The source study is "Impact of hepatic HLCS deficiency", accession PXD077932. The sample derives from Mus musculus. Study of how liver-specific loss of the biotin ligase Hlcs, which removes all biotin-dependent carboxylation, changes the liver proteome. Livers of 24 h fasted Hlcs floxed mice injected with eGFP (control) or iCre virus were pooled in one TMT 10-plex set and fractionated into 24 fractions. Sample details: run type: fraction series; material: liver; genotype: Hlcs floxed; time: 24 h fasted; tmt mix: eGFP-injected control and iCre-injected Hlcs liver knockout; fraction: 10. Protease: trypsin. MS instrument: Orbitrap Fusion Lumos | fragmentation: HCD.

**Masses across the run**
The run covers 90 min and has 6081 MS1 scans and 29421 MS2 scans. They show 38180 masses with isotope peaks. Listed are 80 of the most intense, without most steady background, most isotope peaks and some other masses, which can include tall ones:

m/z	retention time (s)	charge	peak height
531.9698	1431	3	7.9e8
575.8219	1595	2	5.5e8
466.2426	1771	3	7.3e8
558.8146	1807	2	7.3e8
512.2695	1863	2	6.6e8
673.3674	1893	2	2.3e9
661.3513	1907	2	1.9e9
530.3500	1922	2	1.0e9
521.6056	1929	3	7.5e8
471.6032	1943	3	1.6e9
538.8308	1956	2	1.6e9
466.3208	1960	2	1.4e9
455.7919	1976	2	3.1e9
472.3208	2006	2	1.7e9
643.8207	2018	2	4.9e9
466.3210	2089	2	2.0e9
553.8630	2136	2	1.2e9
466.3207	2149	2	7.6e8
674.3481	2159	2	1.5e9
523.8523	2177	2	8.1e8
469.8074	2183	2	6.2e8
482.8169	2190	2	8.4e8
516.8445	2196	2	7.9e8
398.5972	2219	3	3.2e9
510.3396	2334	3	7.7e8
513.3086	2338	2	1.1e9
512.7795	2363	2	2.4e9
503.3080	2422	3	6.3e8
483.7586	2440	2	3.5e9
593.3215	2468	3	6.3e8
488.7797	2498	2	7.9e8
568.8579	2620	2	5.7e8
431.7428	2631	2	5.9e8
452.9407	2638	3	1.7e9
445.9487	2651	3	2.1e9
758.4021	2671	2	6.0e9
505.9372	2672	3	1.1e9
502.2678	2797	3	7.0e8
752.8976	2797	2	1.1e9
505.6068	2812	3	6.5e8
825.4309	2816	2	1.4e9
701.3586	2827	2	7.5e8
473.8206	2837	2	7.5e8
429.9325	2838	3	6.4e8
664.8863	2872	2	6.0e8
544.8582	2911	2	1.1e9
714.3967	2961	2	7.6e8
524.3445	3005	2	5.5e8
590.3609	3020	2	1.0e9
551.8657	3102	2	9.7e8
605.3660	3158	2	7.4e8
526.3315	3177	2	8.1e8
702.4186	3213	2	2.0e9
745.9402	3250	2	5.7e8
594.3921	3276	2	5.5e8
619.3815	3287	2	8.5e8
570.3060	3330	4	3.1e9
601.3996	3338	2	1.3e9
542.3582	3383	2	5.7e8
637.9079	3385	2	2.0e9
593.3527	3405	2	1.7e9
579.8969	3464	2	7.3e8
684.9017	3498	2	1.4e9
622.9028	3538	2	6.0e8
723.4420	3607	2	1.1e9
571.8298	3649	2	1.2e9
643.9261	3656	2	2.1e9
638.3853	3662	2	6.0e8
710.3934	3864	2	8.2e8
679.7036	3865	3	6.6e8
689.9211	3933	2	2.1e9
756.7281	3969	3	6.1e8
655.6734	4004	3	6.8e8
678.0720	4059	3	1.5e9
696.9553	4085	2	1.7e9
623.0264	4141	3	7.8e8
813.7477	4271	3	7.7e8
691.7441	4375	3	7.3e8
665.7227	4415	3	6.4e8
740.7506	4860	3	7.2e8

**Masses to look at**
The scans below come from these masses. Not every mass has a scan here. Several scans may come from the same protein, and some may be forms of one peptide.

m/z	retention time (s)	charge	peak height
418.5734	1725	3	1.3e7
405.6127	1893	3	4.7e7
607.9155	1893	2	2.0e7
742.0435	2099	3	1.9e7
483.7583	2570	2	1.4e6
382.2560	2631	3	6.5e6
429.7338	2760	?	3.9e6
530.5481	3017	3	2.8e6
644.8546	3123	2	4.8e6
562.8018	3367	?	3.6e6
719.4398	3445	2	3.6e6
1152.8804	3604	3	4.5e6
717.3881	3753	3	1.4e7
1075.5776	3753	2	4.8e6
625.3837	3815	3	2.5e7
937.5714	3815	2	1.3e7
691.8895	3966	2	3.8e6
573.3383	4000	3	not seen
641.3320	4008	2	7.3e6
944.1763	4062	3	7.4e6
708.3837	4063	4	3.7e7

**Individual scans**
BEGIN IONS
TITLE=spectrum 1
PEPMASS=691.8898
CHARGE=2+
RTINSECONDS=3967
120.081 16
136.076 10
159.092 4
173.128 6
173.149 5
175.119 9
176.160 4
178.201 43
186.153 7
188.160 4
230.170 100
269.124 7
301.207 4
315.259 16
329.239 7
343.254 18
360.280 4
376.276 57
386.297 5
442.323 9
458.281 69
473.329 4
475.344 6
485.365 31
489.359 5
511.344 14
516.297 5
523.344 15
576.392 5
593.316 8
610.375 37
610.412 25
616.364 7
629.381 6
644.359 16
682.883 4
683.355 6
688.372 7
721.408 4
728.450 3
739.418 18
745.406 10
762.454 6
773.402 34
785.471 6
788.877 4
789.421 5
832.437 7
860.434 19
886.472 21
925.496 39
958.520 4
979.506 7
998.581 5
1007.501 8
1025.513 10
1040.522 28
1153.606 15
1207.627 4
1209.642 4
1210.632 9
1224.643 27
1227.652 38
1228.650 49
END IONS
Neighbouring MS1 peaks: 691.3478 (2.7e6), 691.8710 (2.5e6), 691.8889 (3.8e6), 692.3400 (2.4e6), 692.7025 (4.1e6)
Annotation: 376.276 y1 | 523.344 y2 | 610.375 y3 | 739.418 y4 | 925.496 y5 | 1040.522 y6 | 343.254 b1 | 458.281 b2 | 644.359 b3 | 773.402 b4 | 860.434 b5 | 1007.501 b6 | 721.408 y4-H2O | 315.259 a1 | 616.364 a3 | 745.406 a4 | 832.437 a5 | 979.506 a6 | 682.883 precursor-H2O(2+) | 120.081 immonium F | 159.092 immonium W | 230.170 cleaved tag
First choice: [+229.1629]-LDWESFK[+229.1629]
ID confidence: confident, 99%
Alternative assignments: none close
From: Craniofacial development protein 1 (Cfdp1, O88271)

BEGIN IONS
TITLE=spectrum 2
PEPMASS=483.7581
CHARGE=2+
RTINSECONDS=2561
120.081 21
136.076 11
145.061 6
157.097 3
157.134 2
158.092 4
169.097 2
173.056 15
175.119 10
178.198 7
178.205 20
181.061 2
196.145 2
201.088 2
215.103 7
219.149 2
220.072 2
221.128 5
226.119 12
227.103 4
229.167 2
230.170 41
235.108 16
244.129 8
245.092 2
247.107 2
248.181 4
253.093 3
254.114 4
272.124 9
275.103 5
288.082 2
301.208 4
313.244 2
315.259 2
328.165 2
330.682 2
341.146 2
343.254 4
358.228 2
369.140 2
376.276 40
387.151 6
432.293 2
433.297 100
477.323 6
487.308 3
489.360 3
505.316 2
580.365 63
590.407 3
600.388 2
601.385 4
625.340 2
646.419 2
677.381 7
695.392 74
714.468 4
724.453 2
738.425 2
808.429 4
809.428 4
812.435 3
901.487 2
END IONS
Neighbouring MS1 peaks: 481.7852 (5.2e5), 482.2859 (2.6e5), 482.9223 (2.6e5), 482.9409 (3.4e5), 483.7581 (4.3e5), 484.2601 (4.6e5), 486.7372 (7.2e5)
Annotation: 376.276 y1 | 433.297 y2 | 580.365 y3 | 695.392 y4 | 173.056 b2 | 272.124 b3 | 387.151 b4 | 677.381 y4-H2O | 254.114 b3-H2O | 369.140 b4-H2O | 145.061 a2 | 244.129 a3 | 157.097 int GV | 215.103 int VD | 120.081 immonium F | 230.170 cleaved tag
First choice: DGVDFGK[+229.1629]
ID confidence: fairly confident, 95%
Alternative assignments: none close
From: Fructose-bisphosphate aldolase B (Aldob, Q91Y97)

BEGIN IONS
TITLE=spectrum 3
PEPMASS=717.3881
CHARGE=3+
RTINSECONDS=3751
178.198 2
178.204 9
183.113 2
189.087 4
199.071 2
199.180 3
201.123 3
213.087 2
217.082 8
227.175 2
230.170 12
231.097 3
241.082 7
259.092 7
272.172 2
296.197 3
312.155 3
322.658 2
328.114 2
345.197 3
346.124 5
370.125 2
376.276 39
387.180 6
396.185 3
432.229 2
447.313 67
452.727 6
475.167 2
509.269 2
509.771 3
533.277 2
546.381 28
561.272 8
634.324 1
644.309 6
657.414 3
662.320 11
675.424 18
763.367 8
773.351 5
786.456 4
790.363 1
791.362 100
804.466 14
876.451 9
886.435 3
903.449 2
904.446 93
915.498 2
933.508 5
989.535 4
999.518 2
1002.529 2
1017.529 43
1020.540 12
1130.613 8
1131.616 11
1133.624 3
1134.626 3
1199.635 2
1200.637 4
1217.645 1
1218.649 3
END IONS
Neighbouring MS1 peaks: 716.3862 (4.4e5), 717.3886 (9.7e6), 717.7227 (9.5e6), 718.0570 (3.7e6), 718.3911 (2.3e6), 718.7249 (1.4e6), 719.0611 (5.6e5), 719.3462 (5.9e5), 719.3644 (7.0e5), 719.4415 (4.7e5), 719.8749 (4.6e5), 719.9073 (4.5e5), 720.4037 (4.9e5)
Annotation: 376.276 y1 | 447.313 y2 | 546.381 y3 | 675.424 y4 | 804.466 y5 | 933.508 y6 | 1020.540 y7 | 1133.624 y8 | 345.197 b1 | 432.229 b2 | 561.272 b3 | 662.320 b4 | 791.362 b5 | 904.446 b6 | 1017.529 b7 | 1130.613 b8 | 1217.645 b9 | 657.414 y4-H2O | 786.456 y5-H2O | 915.498 y6-H2O | 1002.529 y7-H2O | 644.309 b4-H2O | 773.351 b5-H2O | 886.435 b6-H2O | 999.518 b7-H2O | 1199.635 b9-H2O | 533.277 a3 | 634.324 a4 | 763.367 a5 | 876.451 a6 | 989.535 a7 | 183.113 int LS-H2O | 189.087 int SE-CO | 199.071 int SE-H2O | 199.180 int LL-CO | 201.123 int LS | 213.087 int ET-H2O | 217.082 int SE | 227.175 int LL | 231.097 int ET | 241.082 int EE-H2O | 259.092 int EE | 328.114 int SEE-H2O | 346.124 int SEE | 475.167 int SEEE | 230.170 cleaved tag | 1131.616 b8 M+1 | 1134.626 y8 M+1
First choice: [+229.1629]-DSETELLLSEEEVAK[+229.1629]
ID confidence: confident, 99%
Alternative assignments: none close
From: Phosphopantothenate--cysteine ligase (Ppcs, Q8VDG5)

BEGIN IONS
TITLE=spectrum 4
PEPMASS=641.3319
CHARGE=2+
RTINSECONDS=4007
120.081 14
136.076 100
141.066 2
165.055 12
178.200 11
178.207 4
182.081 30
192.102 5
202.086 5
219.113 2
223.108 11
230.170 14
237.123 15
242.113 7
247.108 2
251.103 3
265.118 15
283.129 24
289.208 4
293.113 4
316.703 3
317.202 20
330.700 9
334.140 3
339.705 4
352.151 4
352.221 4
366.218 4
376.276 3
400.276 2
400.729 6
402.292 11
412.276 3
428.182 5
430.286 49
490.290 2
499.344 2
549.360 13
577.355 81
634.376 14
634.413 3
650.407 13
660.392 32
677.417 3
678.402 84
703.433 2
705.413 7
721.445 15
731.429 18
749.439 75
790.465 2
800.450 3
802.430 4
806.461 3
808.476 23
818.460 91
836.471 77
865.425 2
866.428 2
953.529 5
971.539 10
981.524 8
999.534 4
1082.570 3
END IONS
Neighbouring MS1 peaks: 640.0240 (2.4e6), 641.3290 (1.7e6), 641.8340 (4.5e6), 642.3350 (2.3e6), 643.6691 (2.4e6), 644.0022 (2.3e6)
Annotation: 182.081 y1 | 283.129 y2 | 317.202 b1 | 430.286 b2 | 577.355 b3 | 678.402 b4 | 749.439 b5 | 836.471 b6 | 999.534 b7 | 265.118 y2-H2O | 428.182 y3-H2O | 412.276 b2-H2O | 660.392 b4-H2O | 731.429 b5-H2O | 818.460 b6-H2O | 981.524 b7-H2O | 1082.570 b8-H2O | 289.208 a1 | 402.292 a2 | 549.360 a3 | 650.407 a4 | 721.445 a5 | 808.476 a6 | 971.539 a7 | 223.108 int SY-CO | 251.103 int SY | 334.140 int SYT-H2O | 352.151 int SYT | 120.081 immonium F | 136.076 immonium Y | 230.170 cleaved tag
First choice: [+229.1629]-SLFTASYTY
ID confidence: confident, 99%
Alternative assignments: none close
From: Fructose-bisphosphate aldolase B (Aldob, Q91Y97)

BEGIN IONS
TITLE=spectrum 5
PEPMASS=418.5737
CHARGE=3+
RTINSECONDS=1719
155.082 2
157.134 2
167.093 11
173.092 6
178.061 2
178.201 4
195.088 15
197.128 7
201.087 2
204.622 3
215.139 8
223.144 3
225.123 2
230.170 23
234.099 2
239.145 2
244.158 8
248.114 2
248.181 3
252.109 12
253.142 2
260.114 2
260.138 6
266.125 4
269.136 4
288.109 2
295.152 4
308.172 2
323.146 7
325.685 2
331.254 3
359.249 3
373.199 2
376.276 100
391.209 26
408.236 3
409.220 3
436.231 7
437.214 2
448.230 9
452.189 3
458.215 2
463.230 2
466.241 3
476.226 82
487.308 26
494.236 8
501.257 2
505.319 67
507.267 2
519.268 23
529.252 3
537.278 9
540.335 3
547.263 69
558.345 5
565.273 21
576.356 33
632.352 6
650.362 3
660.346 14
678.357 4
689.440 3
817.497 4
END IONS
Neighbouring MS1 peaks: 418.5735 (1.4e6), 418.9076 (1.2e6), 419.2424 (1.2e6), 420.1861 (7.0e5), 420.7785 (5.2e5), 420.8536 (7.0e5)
Annotation: 376.276 y1 | 505.319 y2 | 576.356 y3 | 689.440 y4 | 817.497 y6 | 437.214 b4 | 494.236 b5 | 565.273 b6 | 678.357 b7 | 359.249 y1-NH3 | 487.308 y2-H2O | 244.158 y2-H2O(2+) | 558.345 y3-H2O | 225.123 b2-H2O | 476.226 b5-H2O | 547.263 b6-H2O | 660.346 b7-H2O | 215.139 a2 | 409.220 a4 | 466.241 a5 | 537.278 a6 | 650.362 a7 | 167.093 int GH-CO | 173.092 int AE-CO | 195.088 int GH | 201.087 int AE | 252.109 int GHG | 266.125 int HGA | 308.172 int LGH | 323.146 int GHGA | 230.170 cleaved tag
First choice: ELGHGALAEK[+229.1629]
ID confidence: confident, 99%
Alternative assignments: none close
From: Polyribonucleotide nucleotidyltransferase 1, mitochondrial (Pnpt1, Q8K1R3)

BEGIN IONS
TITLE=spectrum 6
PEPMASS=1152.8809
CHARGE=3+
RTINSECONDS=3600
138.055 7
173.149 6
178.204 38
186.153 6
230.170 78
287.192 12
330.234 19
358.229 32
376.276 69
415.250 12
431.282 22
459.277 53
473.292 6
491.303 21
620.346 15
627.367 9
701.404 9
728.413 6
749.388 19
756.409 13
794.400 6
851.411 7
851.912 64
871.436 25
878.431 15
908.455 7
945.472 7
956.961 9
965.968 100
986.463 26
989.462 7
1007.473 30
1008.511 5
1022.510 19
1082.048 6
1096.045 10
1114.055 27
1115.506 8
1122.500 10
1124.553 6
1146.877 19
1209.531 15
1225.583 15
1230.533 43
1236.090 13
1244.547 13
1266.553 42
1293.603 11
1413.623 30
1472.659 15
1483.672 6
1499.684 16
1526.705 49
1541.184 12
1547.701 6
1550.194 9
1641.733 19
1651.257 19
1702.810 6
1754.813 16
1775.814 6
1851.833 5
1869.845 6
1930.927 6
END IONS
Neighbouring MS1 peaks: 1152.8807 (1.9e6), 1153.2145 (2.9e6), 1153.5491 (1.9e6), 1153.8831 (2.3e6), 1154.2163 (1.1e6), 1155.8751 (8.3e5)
Annotation: 376.276 y1 | 491.303 y2 | 620.346 y3 | 749.388 y4 | 878.431 y5 | 1007.473 y6 | 1122.500 y7 | 1209.531 y8 | 1266.553 y9 | 1413.623 y10 | 1526.705 y11 | 1641.733 y12 | 1754.813 y13 | 1869.845 y14 | 1114.055 y15(2+) | 1236.090 y17(2+) | 1293.603 y18(2+) | 1499.684 y22(2+) | 1550.194 y23(2+) | 287.192 b1 | 358.229 b2 | 459.277 b3 | 627.367 b5 | 756.409 b6 | 871.436 b7 | 986.463 b8 | 1115.506 b9 | 1230.533 b10 | 794.400 b11(2+) | 1702.810 b12 | 851.912 b12(2+) | 908.455 b13(2+) | 1930.927 b14 | 965.968 b14(2+) | 1022.510 b15(2+) | 1096.045 b16(2+) | 1124.553 b17(2+) | 1225.583 b19(2+) | 1483.672 b23(2+) | 1541.184 b24(2+) | 473.292 y2-H2O | 989.462 y6-H2O | 1851.833 y14-H2O | 956.961 b14-H2O(2+) | 330.234 a2 | 431.282 a3 | 728.413 a6 | 1146.877 precursor-H2O(3+) | 701.404 int DK[+229.1629]DI | 230.170 cleaved tag
First choice: [+229.1629]-GATPAEDDEDK[+229.1629]DIDLFGSDEEEEDK[+229.1629]
ID confidence: confident, 99%
Alternative assignments: none close
From: Elongation factor 1-delta (Eef1d, P57776)

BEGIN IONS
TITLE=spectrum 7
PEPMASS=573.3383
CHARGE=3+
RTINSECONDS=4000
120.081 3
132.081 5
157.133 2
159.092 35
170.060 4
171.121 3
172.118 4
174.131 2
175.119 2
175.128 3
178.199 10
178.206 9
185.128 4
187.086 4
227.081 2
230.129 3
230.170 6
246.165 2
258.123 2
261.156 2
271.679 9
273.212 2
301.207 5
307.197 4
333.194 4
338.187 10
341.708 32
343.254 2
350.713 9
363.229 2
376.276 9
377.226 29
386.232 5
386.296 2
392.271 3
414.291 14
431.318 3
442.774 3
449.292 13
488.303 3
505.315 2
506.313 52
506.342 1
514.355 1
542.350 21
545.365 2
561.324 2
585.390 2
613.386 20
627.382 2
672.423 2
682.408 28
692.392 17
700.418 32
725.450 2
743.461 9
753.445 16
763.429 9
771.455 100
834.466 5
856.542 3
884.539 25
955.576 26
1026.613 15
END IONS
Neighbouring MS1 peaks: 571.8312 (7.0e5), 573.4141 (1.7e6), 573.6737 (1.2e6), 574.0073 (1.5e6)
Annotation: no assignments
First choice: unidentified

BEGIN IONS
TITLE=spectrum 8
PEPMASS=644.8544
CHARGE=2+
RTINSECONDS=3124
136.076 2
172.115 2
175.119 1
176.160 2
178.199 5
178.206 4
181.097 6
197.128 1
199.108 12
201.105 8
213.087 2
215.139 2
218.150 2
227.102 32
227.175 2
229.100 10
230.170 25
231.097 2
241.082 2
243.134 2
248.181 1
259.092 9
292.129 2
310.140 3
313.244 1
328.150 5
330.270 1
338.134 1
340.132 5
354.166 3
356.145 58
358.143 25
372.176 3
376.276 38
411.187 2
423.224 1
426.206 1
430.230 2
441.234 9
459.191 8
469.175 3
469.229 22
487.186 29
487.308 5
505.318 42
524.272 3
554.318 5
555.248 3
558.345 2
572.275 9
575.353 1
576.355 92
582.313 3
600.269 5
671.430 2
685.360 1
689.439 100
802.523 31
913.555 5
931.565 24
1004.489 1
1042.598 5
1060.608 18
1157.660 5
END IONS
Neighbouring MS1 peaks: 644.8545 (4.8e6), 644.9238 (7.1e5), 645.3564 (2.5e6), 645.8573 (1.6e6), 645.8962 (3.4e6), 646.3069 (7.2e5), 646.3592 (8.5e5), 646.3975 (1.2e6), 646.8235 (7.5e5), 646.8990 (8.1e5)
Annotation: 376.276 y1 | 505.318 y2 | 576.355 y3 | 689.439 y4 | 802.523 y5 | 931.565 y6 | 1060.608 y7 | 1157.660 y8 | 229.100 b2 | 358.143 b3 | 487.186 b4 | 600.269 b5 | 487.308 y2-H2O | 558.345 y3-H2O | 671.430 y4-H2O | 913.555 y6-H2O | 1042.598 y7-H2O | 340.132 b3-H2O | 469.175 b4-H2O | 201.105 a2 | 459.191 a4 | 572.275 a5 | 199.108 int PE-CO | 215.139 int EI-CO | 227.102 int PE | 227.175 int IL | 231.097 int EE-CO | 241.082 int EE-H2O | 243.134 int EI | 259.092 int EE | 338.134 int PEE-H2O | 354.166 int EEI-H2O | 356.145 int PEE | 372.176 int EEI | 469.229 int PEEI | 582.313 int PEEIL | 230.170 cleaved tag
First choice: MPEEILAEK[+229.1629]
ID confidence: confident, 99%
Alternative assignments: none close
From: Carboxylesterase 1E (Ces1e, Q64176)

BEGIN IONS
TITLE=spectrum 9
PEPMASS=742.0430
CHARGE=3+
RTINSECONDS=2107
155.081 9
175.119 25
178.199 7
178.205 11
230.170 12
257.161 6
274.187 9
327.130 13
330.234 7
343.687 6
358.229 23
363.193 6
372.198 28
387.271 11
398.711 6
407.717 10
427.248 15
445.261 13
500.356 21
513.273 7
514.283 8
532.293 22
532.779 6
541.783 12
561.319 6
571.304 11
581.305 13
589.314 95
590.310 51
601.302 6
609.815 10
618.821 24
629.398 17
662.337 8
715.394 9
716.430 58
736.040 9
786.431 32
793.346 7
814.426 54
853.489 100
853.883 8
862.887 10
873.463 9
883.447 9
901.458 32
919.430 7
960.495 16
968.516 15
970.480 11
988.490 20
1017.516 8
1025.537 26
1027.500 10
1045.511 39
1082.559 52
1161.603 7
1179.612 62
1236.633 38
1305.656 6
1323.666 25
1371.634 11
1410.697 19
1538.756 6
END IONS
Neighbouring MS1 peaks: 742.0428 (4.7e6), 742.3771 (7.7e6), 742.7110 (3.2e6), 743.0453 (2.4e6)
Annotation: 175.119 y1 | 274.187 y2 | 387.271 y3 | 500.356 y4 | 629.398 y5 | 716.430 y6 | 853.489 y7 | 427.248 y7(2+) | 968.516 y8 | 1025.537 y9 | 513.273 y9(2+) | 1082.559 y10 | 541.783 y10(2+) | 1179.612 y11 | 590.310 y11(2+) | 1236.633 y12 | 618.821 y12(2+) | 1323.666 y13 | 662.337 y13(2+) | 1410.697 y14 | 1538.756 y16 | 358.229 b1 | 445.261 b2 | 532.293 b3 | 589.314 b4 | 814.426 b7 | 901.458 b8 | 988.490 b9 | 1045.511 b10 | 1371.634 b14 | 862.887 b17(2+) | 919.430 b18(2+) | 257.161 y2-NH3 | 532.779 y10-H2O(2+) | 1161.603 y11-H2O | 581.305 y11-H2O(2+) | 609.815 y12-H2O(2+) | 1305.656 y13-H2O | 514.283 b3-H2O | 571.304 b4-H2O | 883.447 b8-H2O | 970.480 b9-H2O | 1027.500 b10-H2O | 853.883 b17-H2O(2+) | 330.234 a1 | 561.319 a4 | 786.431 a7 | 873.463 a8 | 960.495 a9 | 1017.516 a10 | 736.040 precursor-H2O(3+) | 155.081 int GP | 327.130 int PGGD | 230.170 cleaved tag
First choice: [+229.1629]-QSSGPGASSGPGGDHSELIVR
ID confidence: confident, 99%
Alternative assignments: none close
From: a variant or close relative of Elongation factor 1-delta (Eef1d, P57776)

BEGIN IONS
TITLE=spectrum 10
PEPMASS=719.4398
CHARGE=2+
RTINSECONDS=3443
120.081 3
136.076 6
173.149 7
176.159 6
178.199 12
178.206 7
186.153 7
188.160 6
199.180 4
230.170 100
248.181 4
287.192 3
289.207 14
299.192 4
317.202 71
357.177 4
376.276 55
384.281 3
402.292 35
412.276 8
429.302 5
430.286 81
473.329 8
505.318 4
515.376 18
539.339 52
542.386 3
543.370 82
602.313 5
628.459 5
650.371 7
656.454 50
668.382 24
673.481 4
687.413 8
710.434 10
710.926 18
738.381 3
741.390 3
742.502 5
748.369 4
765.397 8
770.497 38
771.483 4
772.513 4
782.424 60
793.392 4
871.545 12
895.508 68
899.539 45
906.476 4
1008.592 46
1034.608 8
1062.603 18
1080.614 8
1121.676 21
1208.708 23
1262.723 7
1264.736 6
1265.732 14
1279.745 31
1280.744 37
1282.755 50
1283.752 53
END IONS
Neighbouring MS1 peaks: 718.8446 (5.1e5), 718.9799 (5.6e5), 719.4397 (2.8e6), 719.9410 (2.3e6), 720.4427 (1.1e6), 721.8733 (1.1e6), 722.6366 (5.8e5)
Annotation: 376.276 y1 | 539.339 y2 | 668.382 y3 | 782.424 y4 | 895.508 y5 | 1008.592 y6 | 1121.676 y7 | 317.202 b1 | 430.286 b2 | 543.370 b3 | 656.454 b4 | 770.497 b5 | 899.539 b6 | 1062.603 b7 | 650.371 y3-H2O | 765.397 y4-NH3 | 412.276 b2-H2O | 289.207 a1 | 402.292 a2 | 515.376 a3 | 628.459 a4 | 742.502 a5 | 871.545 a6 | 1034.608 a7 | 710.434 precursor-H2O(2+) | 710.926 precursor-NH3(2+) | 357.177 int LNE | 136.076 immonium Y | 230.170 cleaved tag
First choice: [+229.1629]-SIILNEYK[+229.1629]
ID confidence: confident, 99%
Alternative assignments: none close
From: Polyribonucleotide nucleotidyltransferase 1, mitochondrial (Pnpt1, Q8K1R3)

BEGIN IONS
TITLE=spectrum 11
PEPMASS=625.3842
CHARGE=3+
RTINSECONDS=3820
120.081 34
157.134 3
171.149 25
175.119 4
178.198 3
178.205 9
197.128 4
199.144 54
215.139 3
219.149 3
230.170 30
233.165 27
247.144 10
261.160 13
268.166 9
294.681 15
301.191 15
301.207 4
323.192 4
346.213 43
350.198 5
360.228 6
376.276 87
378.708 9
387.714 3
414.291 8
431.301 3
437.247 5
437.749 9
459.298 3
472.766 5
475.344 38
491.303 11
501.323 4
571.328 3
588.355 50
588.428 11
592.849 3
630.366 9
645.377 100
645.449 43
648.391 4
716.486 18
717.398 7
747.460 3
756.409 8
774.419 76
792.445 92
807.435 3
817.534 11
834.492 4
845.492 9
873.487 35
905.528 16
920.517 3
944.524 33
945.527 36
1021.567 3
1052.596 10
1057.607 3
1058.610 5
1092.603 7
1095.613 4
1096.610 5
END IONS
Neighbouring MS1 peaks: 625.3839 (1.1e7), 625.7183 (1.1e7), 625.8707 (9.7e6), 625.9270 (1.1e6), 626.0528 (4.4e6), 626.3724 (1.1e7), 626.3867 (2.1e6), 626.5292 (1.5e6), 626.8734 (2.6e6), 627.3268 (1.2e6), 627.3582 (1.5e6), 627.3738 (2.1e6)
Annotation: 376.276 y1 | 475.344 y2 | 588.428 y3 | 645.449 y4 | 716.486 y5 | 817.534 y6 | 301.207 b1 | 414.291 b2 | 501.323 b3 | 630.366 b4 | 717.398 b5 | 774.419 b6 | 873.487 b7 | 944.524 b8 | 1057.607 b9 | 756.409 b6-H2O | 845.492 a7 | 230.170 cleaved tag | 945.527 b8 M+1
First choice: [+229.1629]-AISESGVALTAGLVK[+229.1629]
ID confidence: confident, 99%
Alternative assignments: none close
From: Carboxylesterase 1E (Ces1e, Q64176)

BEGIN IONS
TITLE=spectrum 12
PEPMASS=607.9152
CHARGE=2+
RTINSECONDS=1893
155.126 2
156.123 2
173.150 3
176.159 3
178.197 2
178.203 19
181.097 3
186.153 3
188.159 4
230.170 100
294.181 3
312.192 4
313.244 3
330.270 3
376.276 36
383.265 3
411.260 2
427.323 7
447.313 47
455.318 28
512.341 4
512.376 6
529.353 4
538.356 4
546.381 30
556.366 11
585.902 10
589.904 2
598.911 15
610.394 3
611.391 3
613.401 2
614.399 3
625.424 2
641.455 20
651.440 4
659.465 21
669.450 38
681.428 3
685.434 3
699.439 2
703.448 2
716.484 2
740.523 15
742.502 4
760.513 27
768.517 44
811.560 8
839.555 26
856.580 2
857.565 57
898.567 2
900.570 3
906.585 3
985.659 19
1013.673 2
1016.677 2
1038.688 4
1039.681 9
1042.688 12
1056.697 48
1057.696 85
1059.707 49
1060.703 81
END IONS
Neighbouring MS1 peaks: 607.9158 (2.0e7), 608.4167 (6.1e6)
Annotation: 376.276 y1 | 447.313 y2 | 546.381 y3 | 659.465 y4 | 760.513 y5 | 857.565 y6 | 455.318 b2 | 556.366 b3 | 669.450 b4 | 768.517 b5 | 839.555 b6 | 529.353 y3-NH3 | 641.455 y4-H2O | 742.502 y5-H2O | 538.356 b3-H2O | 651.440 b4-H2O | 330.270 a1 | 427.323 a2 | 740.523 a5 | 811.560 a6 | 598.911 precursor-H2O(2+) | 294.181 int PTL-H2O | 312.192 int PTL | 411.260 int PTLV | 230.170 cleaved tag
First choice: K[+229.1629]PTLVAK[+229.1629]
ID confidence: fairly confident, 90%
Alternative assignments: none close
From: Elongation factor 1-delta (Eef1d, P57776)

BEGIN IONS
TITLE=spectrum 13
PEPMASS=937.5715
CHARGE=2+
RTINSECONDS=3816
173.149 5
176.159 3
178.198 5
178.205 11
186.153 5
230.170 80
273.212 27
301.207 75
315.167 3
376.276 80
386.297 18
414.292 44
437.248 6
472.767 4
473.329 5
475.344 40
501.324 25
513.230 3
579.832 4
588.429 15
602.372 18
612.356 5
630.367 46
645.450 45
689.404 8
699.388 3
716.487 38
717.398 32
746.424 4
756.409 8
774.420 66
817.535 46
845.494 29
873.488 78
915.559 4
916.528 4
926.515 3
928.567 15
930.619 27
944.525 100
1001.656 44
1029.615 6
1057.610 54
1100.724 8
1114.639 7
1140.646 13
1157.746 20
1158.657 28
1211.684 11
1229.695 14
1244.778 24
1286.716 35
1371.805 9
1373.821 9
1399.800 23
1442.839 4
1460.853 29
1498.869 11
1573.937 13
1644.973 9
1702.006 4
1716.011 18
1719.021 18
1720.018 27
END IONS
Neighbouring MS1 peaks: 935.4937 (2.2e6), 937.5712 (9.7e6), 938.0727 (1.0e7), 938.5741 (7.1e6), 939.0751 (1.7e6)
The same neutral mass as scan 11, at another charge and at about the same time. The peaks in common include that scan's b8, b9, y1, y2, y3, y4, y5 and y6.
Annotation: 376.276 y1 | 475.344 y2 | 588.429 y3 | 645.450 y4 | 716.487 y5 | 817.535 y6 | 930.619 y7 | 1001.656 y8 | 1100.724 y9 | 1157.746 y10 | 1244.778 y11 | 1373.821 y12 | 1460.853 y13 | 1573.937 y14 | 301.207 b1 | 414.292 b2 | 501.324 b3 | 630.367 b4 | 717.398 b5 | 774.420 b6 | 873.488 b7 | 944.525 b8 | 1057.610 b9 | 1158.657 b10 | 1229.695 b11 | 1286.716 b12 | 1399.800 b13 | 1498.869 b14 | 1442.839 y13-H2O | 612.356 b4-H2O | 699.388 b5-H2O | 756.409 b6-H2O | 926.515 b8-H2O | 1140.646 b10-H2O | 1211.684 b11-H2O | 273.212 a1 | 386.297 a2 | 473.329 a3 | 602.372 a4 | 689.404 a5 | 746.424 a6 | 845.494 a7 | 916.528 a8 | 1029.615 a9 | 1371.805 a13 | 928.567 precursor-H2O(2+) | 315.167 int SGVA | 230.170 cleaved tag
First choice: [+229.1629]-AISESGVALTAGLVK[+229.1629]
ID confidence: confident, 99%
Alternative assignments: none close
From: Carboxylesterase 1E (Ces1e, Q64176)

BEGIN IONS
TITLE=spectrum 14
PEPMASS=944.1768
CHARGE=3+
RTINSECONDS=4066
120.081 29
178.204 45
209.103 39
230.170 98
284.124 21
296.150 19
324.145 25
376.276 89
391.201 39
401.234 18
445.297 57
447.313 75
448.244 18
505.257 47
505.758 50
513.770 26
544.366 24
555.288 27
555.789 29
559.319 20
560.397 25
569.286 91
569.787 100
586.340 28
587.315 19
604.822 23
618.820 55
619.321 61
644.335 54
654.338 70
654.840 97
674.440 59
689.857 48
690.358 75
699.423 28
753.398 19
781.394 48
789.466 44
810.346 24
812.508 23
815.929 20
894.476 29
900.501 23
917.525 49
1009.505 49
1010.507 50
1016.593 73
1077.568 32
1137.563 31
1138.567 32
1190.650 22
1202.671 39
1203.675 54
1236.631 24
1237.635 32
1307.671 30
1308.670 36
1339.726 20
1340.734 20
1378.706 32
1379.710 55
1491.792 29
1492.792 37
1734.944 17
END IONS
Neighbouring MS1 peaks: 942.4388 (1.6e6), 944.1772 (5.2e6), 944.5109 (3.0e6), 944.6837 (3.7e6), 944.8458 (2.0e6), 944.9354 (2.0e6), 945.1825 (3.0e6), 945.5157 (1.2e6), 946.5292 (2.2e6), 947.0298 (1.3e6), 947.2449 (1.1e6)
Annotation: 376.276 y1 | 447.313 y2 | 560.397 y3 | 674.440 y4 | 789.466 y5 | 917.525 y6 | 1016.593 y7 | 1202.671 y8 | 1339.726 y9 | 401.234 b2 | 587.315 b3 | 644.335 b4 | 781.394 b5 | 391.201 b5(2+) | 894.476 b6 | 1009.505 b7 | 505.257 b7(2+) | 1137.563 b8 | 569.286 b8(2+) | 1236.631 b9 | 618.820 b9(2+) | 1307.671 b10 | 654.338 b10(2+) | 1378.706 b11 | 689.857 b11(2+) | 1491.792 b12 | 900.501 y6-NH3 | 559.319 a3 | 753.398 a5 | 296.150 int HW-CO | 324.145 int HW | 230.170 cleaved tag | 505.758 b7(2+) M+1 | 569.787 b8(2+) M+1 | 619.321 b9(2+) M+1 | 654.840 b10(2+) M+1 | 690.358 b11(2+) M+1 | 1010.507 b7 M+1 | 1138.567 b8 M+1 | 1203.675 y8 M+1 | 1237.635 b9 M+1 | 1308.670 b10 M+1 | 1340.734 y9 M+1 | 1492.792 b12 M+1
First choice: [+229.1629]-GNWGHLDQVAALHWVQDNIAK[+229.1629]
ID confidence: confident, 99%
Alternative assignments: none close
From: Carboxylesterase 1E (Ces1e, Q64176)

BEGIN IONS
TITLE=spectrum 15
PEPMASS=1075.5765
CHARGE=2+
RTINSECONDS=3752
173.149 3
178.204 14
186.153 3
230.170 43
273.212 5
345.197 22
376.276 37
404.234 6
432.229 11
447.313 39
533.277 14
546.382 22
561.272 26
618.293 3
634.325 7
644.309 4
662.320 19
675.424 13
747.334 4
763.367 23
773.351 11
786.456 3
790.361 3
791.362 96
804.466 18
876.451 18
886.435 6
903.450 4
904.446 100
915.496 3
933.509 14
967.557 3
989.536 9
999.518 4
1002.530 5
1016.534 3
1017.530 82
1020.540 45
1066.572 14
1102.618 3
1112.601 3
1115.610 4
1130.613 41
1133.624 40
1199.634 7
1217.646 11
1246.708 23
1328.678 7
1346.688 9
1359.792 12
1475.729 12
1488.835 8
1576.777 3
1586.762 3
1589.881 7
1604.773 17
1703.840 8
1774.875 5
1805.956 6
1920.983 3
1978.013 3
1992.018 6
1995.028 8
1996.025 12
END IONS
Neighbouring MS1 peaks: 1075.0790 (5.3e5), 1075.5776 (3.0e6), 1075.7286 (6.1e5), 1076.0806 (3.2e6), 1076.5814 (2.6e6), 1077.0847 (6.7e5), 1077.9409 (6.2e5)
Same neutral mass as scan 3, at another charge and at about the same time. Shared peaks include scan 3's y1, y2, y3, y4, y5, y6, y7 and y8.
Annotation: 376.276 y1 | 447.313 y2 | 546.382 y3 | 675.424 y4 | 804.466 y5 | 933.509 y6 | 1020.540 y7 | 1133.624 y8 | 1246.708 y9 | 1359.792 y10 | 1488.835 y11 | 1589.881 y12 | 1805.956 y14 | 345.197 b1 | 432.229 b2 | 561.272 b3 | 662.320 b4 | 791.362 b5 | 904.446 b6 | 1017.530 b7 | 1130.613 b8 | 1217.646 b9 | 1346.688 b10 | 1475.729 b11 | 1604.773 b12 | 1703.840 b13 | 1774.875 b14 | 786.456 y5-H2O | 915.496 y6-H2O | 1002.530 y7-H2O | 1115.610 y8-H2O | 644.309 b4-H2O | 773.351 b5-H2O | 886.435 b6-H2O | 999.518 b7-H2O | 1112.601 b8-H2O | 1199.634 b9-H2O | 1328.678 b10-H2O | 1586.762 b12-H2O | 404.234 a2 | 533.277 a3 | 634.325 a4 | 763.367 a5 | 876.451 a6 | 989.536 a7 | 1102.618 a8 | 1576.777 a12 | 1066.572 precursor-H2O(2+) | 230.170 cleaved tag
First choice: [+229.1629]-DSETELLLSEEEVAK[+229.1629]
ID confidence: confident, 99%
Alternative assignments: none close
From: Phosphopantothenate--cysteine ligase (Ppcs, Q8VDG5)

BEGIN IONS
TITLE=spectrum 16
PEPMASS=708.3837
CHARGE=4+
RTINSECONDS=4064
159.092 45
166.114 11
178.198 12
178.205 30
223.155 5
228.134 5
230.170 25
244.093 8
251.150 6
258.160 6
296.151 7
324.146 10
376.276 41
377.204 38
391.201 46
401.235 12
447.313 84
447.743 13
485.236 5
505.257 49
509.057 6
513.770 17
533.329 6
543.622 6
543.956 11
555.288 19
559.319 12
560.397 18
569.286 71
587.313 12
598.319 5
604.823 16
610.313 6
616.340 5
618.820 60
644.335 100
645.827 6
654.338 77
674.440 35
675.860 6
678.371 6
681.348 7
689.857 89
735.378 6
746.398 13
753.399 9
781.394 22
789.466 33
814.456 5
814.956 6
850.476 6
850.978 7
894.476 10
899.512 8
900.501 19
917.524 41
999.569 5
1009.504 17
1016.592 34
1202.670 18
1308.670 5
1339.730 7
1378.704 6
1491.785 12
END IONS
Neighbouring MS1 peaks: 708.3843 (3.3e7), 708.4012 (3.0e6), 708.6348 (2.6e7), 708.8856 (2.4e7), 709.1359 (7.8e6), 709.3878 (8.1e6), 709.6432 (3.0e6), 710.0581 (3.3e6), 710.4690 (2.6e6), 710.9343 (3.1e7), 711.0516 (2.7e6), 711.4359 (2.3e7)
Same neutral mass as scan 14, at another charge and at about the same time. Shared peaks include that scan's y2, y3, y4, y5, y6, y7, y8 and y9.
Annotation: 376.276 y1 | 447.313 y2 | 560.397 y3 | 674.440 y4 | 789.466 y5 | 917.524 y6 | 1016.592 y7 | 1202.670 y8 | 1339.730 y9 | 401.235 b2 | 587.313 b3 | 644.335 b4 | 781.394 b5 | 391.201 b5(2+) | 894.476 b6 | 447.743 b6(2+) | 1009.504 b7 | 505.257 b7(2+) | 569.286 b8(2+) | 618.820 b9(2+) | 654.338 b10(2+) | 1378.704 b11 | 689.857 b11(2+) | 1491.785 b12 | 746.398 b12(2+) | 543.622 b13(3+) | 899.512 y6-H2O | 900.501 y6-NH3 | 999.569 y7-NH3 | 645.827 b10-NH3(2+) | 559.319 a3 | 616.340 a4 | 753.399 a5 | 223.155 int HL-CO | 228.134 int QV | 244.093 int DQ | 251.150 int HL | 296.151 int HW-CO | 324.146 int HW | 159.092 immonium W | 230.170 cleaved tag | 543.956 b13(3+) M+1
First choice: [+229.1629]-GNWGHLDQVAALHWVQDNIAK[+229.1629]
ID confidence: confident, 99%
Alternative assignments: none close
From: Carboxylesterase 1E (Ces1e, Q64176)

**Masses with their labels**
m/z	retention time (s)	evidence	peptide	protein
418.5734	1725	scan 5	ELGHGALAEK[+229.1629]	Pnpt1
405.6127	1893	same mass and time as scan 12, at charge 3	K[+229.1629]PTLVAK[+229.1629]	Eef1d
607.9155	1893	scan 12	K[+229.1629]PTLVAK[+229.1629]	Eef1d
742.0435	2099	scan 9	[+229.1629]-QSSGPGASSGPGGDHSELIVR	a variant or close relative of Eef1d
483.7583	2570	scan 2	DGVDFGK[+229.1629]	Aldob
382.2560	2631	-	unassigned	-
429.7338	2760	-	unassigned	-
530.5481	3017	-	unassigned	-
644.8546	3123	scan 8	MPEEILAEK[+229.1629]	Ces1e
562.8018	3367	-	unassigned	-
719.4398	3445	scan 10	[+229.1629]-SIILNEYK[+229.1629]	Pnpt1
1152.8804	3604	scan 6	[+229.1629]-GATPAEDDEDK[+229.1629]DIDLFGSDEEEEDK[+229.1629]	Eef1d
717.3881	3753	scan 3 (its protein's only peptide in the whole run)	[+229.1629]-DSETELLLSEEEVAK[+229.1629]	Ppcs (rests on one peptide)
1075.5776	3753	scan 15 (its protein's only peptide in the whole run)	[+229.1629]-DSETELLLSEEEVAK[+229.1629]	Ppcs (rests on one peptide)
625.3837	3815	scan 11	[+229.1629]-AISESGVALTAGLVK[+229.1629]	Ces1e
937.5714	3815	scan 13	[+229.1629]-AISESGVALTAGLVK[+229.1629]	Ces1e
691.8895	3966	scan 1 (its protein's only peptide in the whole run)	[+229.1629]-LDWESFK[+229.1629]	Cfdp1 (rests on one peptide)
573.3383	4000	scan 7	unassigned	-
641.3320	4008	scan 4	[+229.1629]-SLFTASYTY	Aldob
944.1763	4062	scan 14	[+229.1629]-GNWGHLDQVAALHWVQDNIAK[+229.1629]	Ces1e
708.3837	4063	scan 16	[+229.1629]-GNWGHLDQVAALHWVQDNIAK[+229.1629]	Ces1e

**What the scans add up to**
- Scans 2 and 4: 2 peptides of Fructose-bisphosphate aldolase B (Aldob, Q91Y97). These scans cover residues 141-147 and 356-364 of its 364 residues.
- Scans 5 and 10: 2 peptides of Polyribonucleotide nucleotidyltransferase 1, mitochondrial (Pnpt1, Q8K1R3). These scans cover residues 350-357 and 447-456 of its 783 residues.
- Scans 6, 9 and 12: 3 peptides of Elongation factor 1-delta (Eef1d, P57776) or of its close relatives.
- Scans 8, 11, 13, 14 and 16: 3 peptides of Carboxylesterase 1E (Ces1e, Q64176). These scans cover residues 188-208, 244-258 and 331-339 of its 562 residues.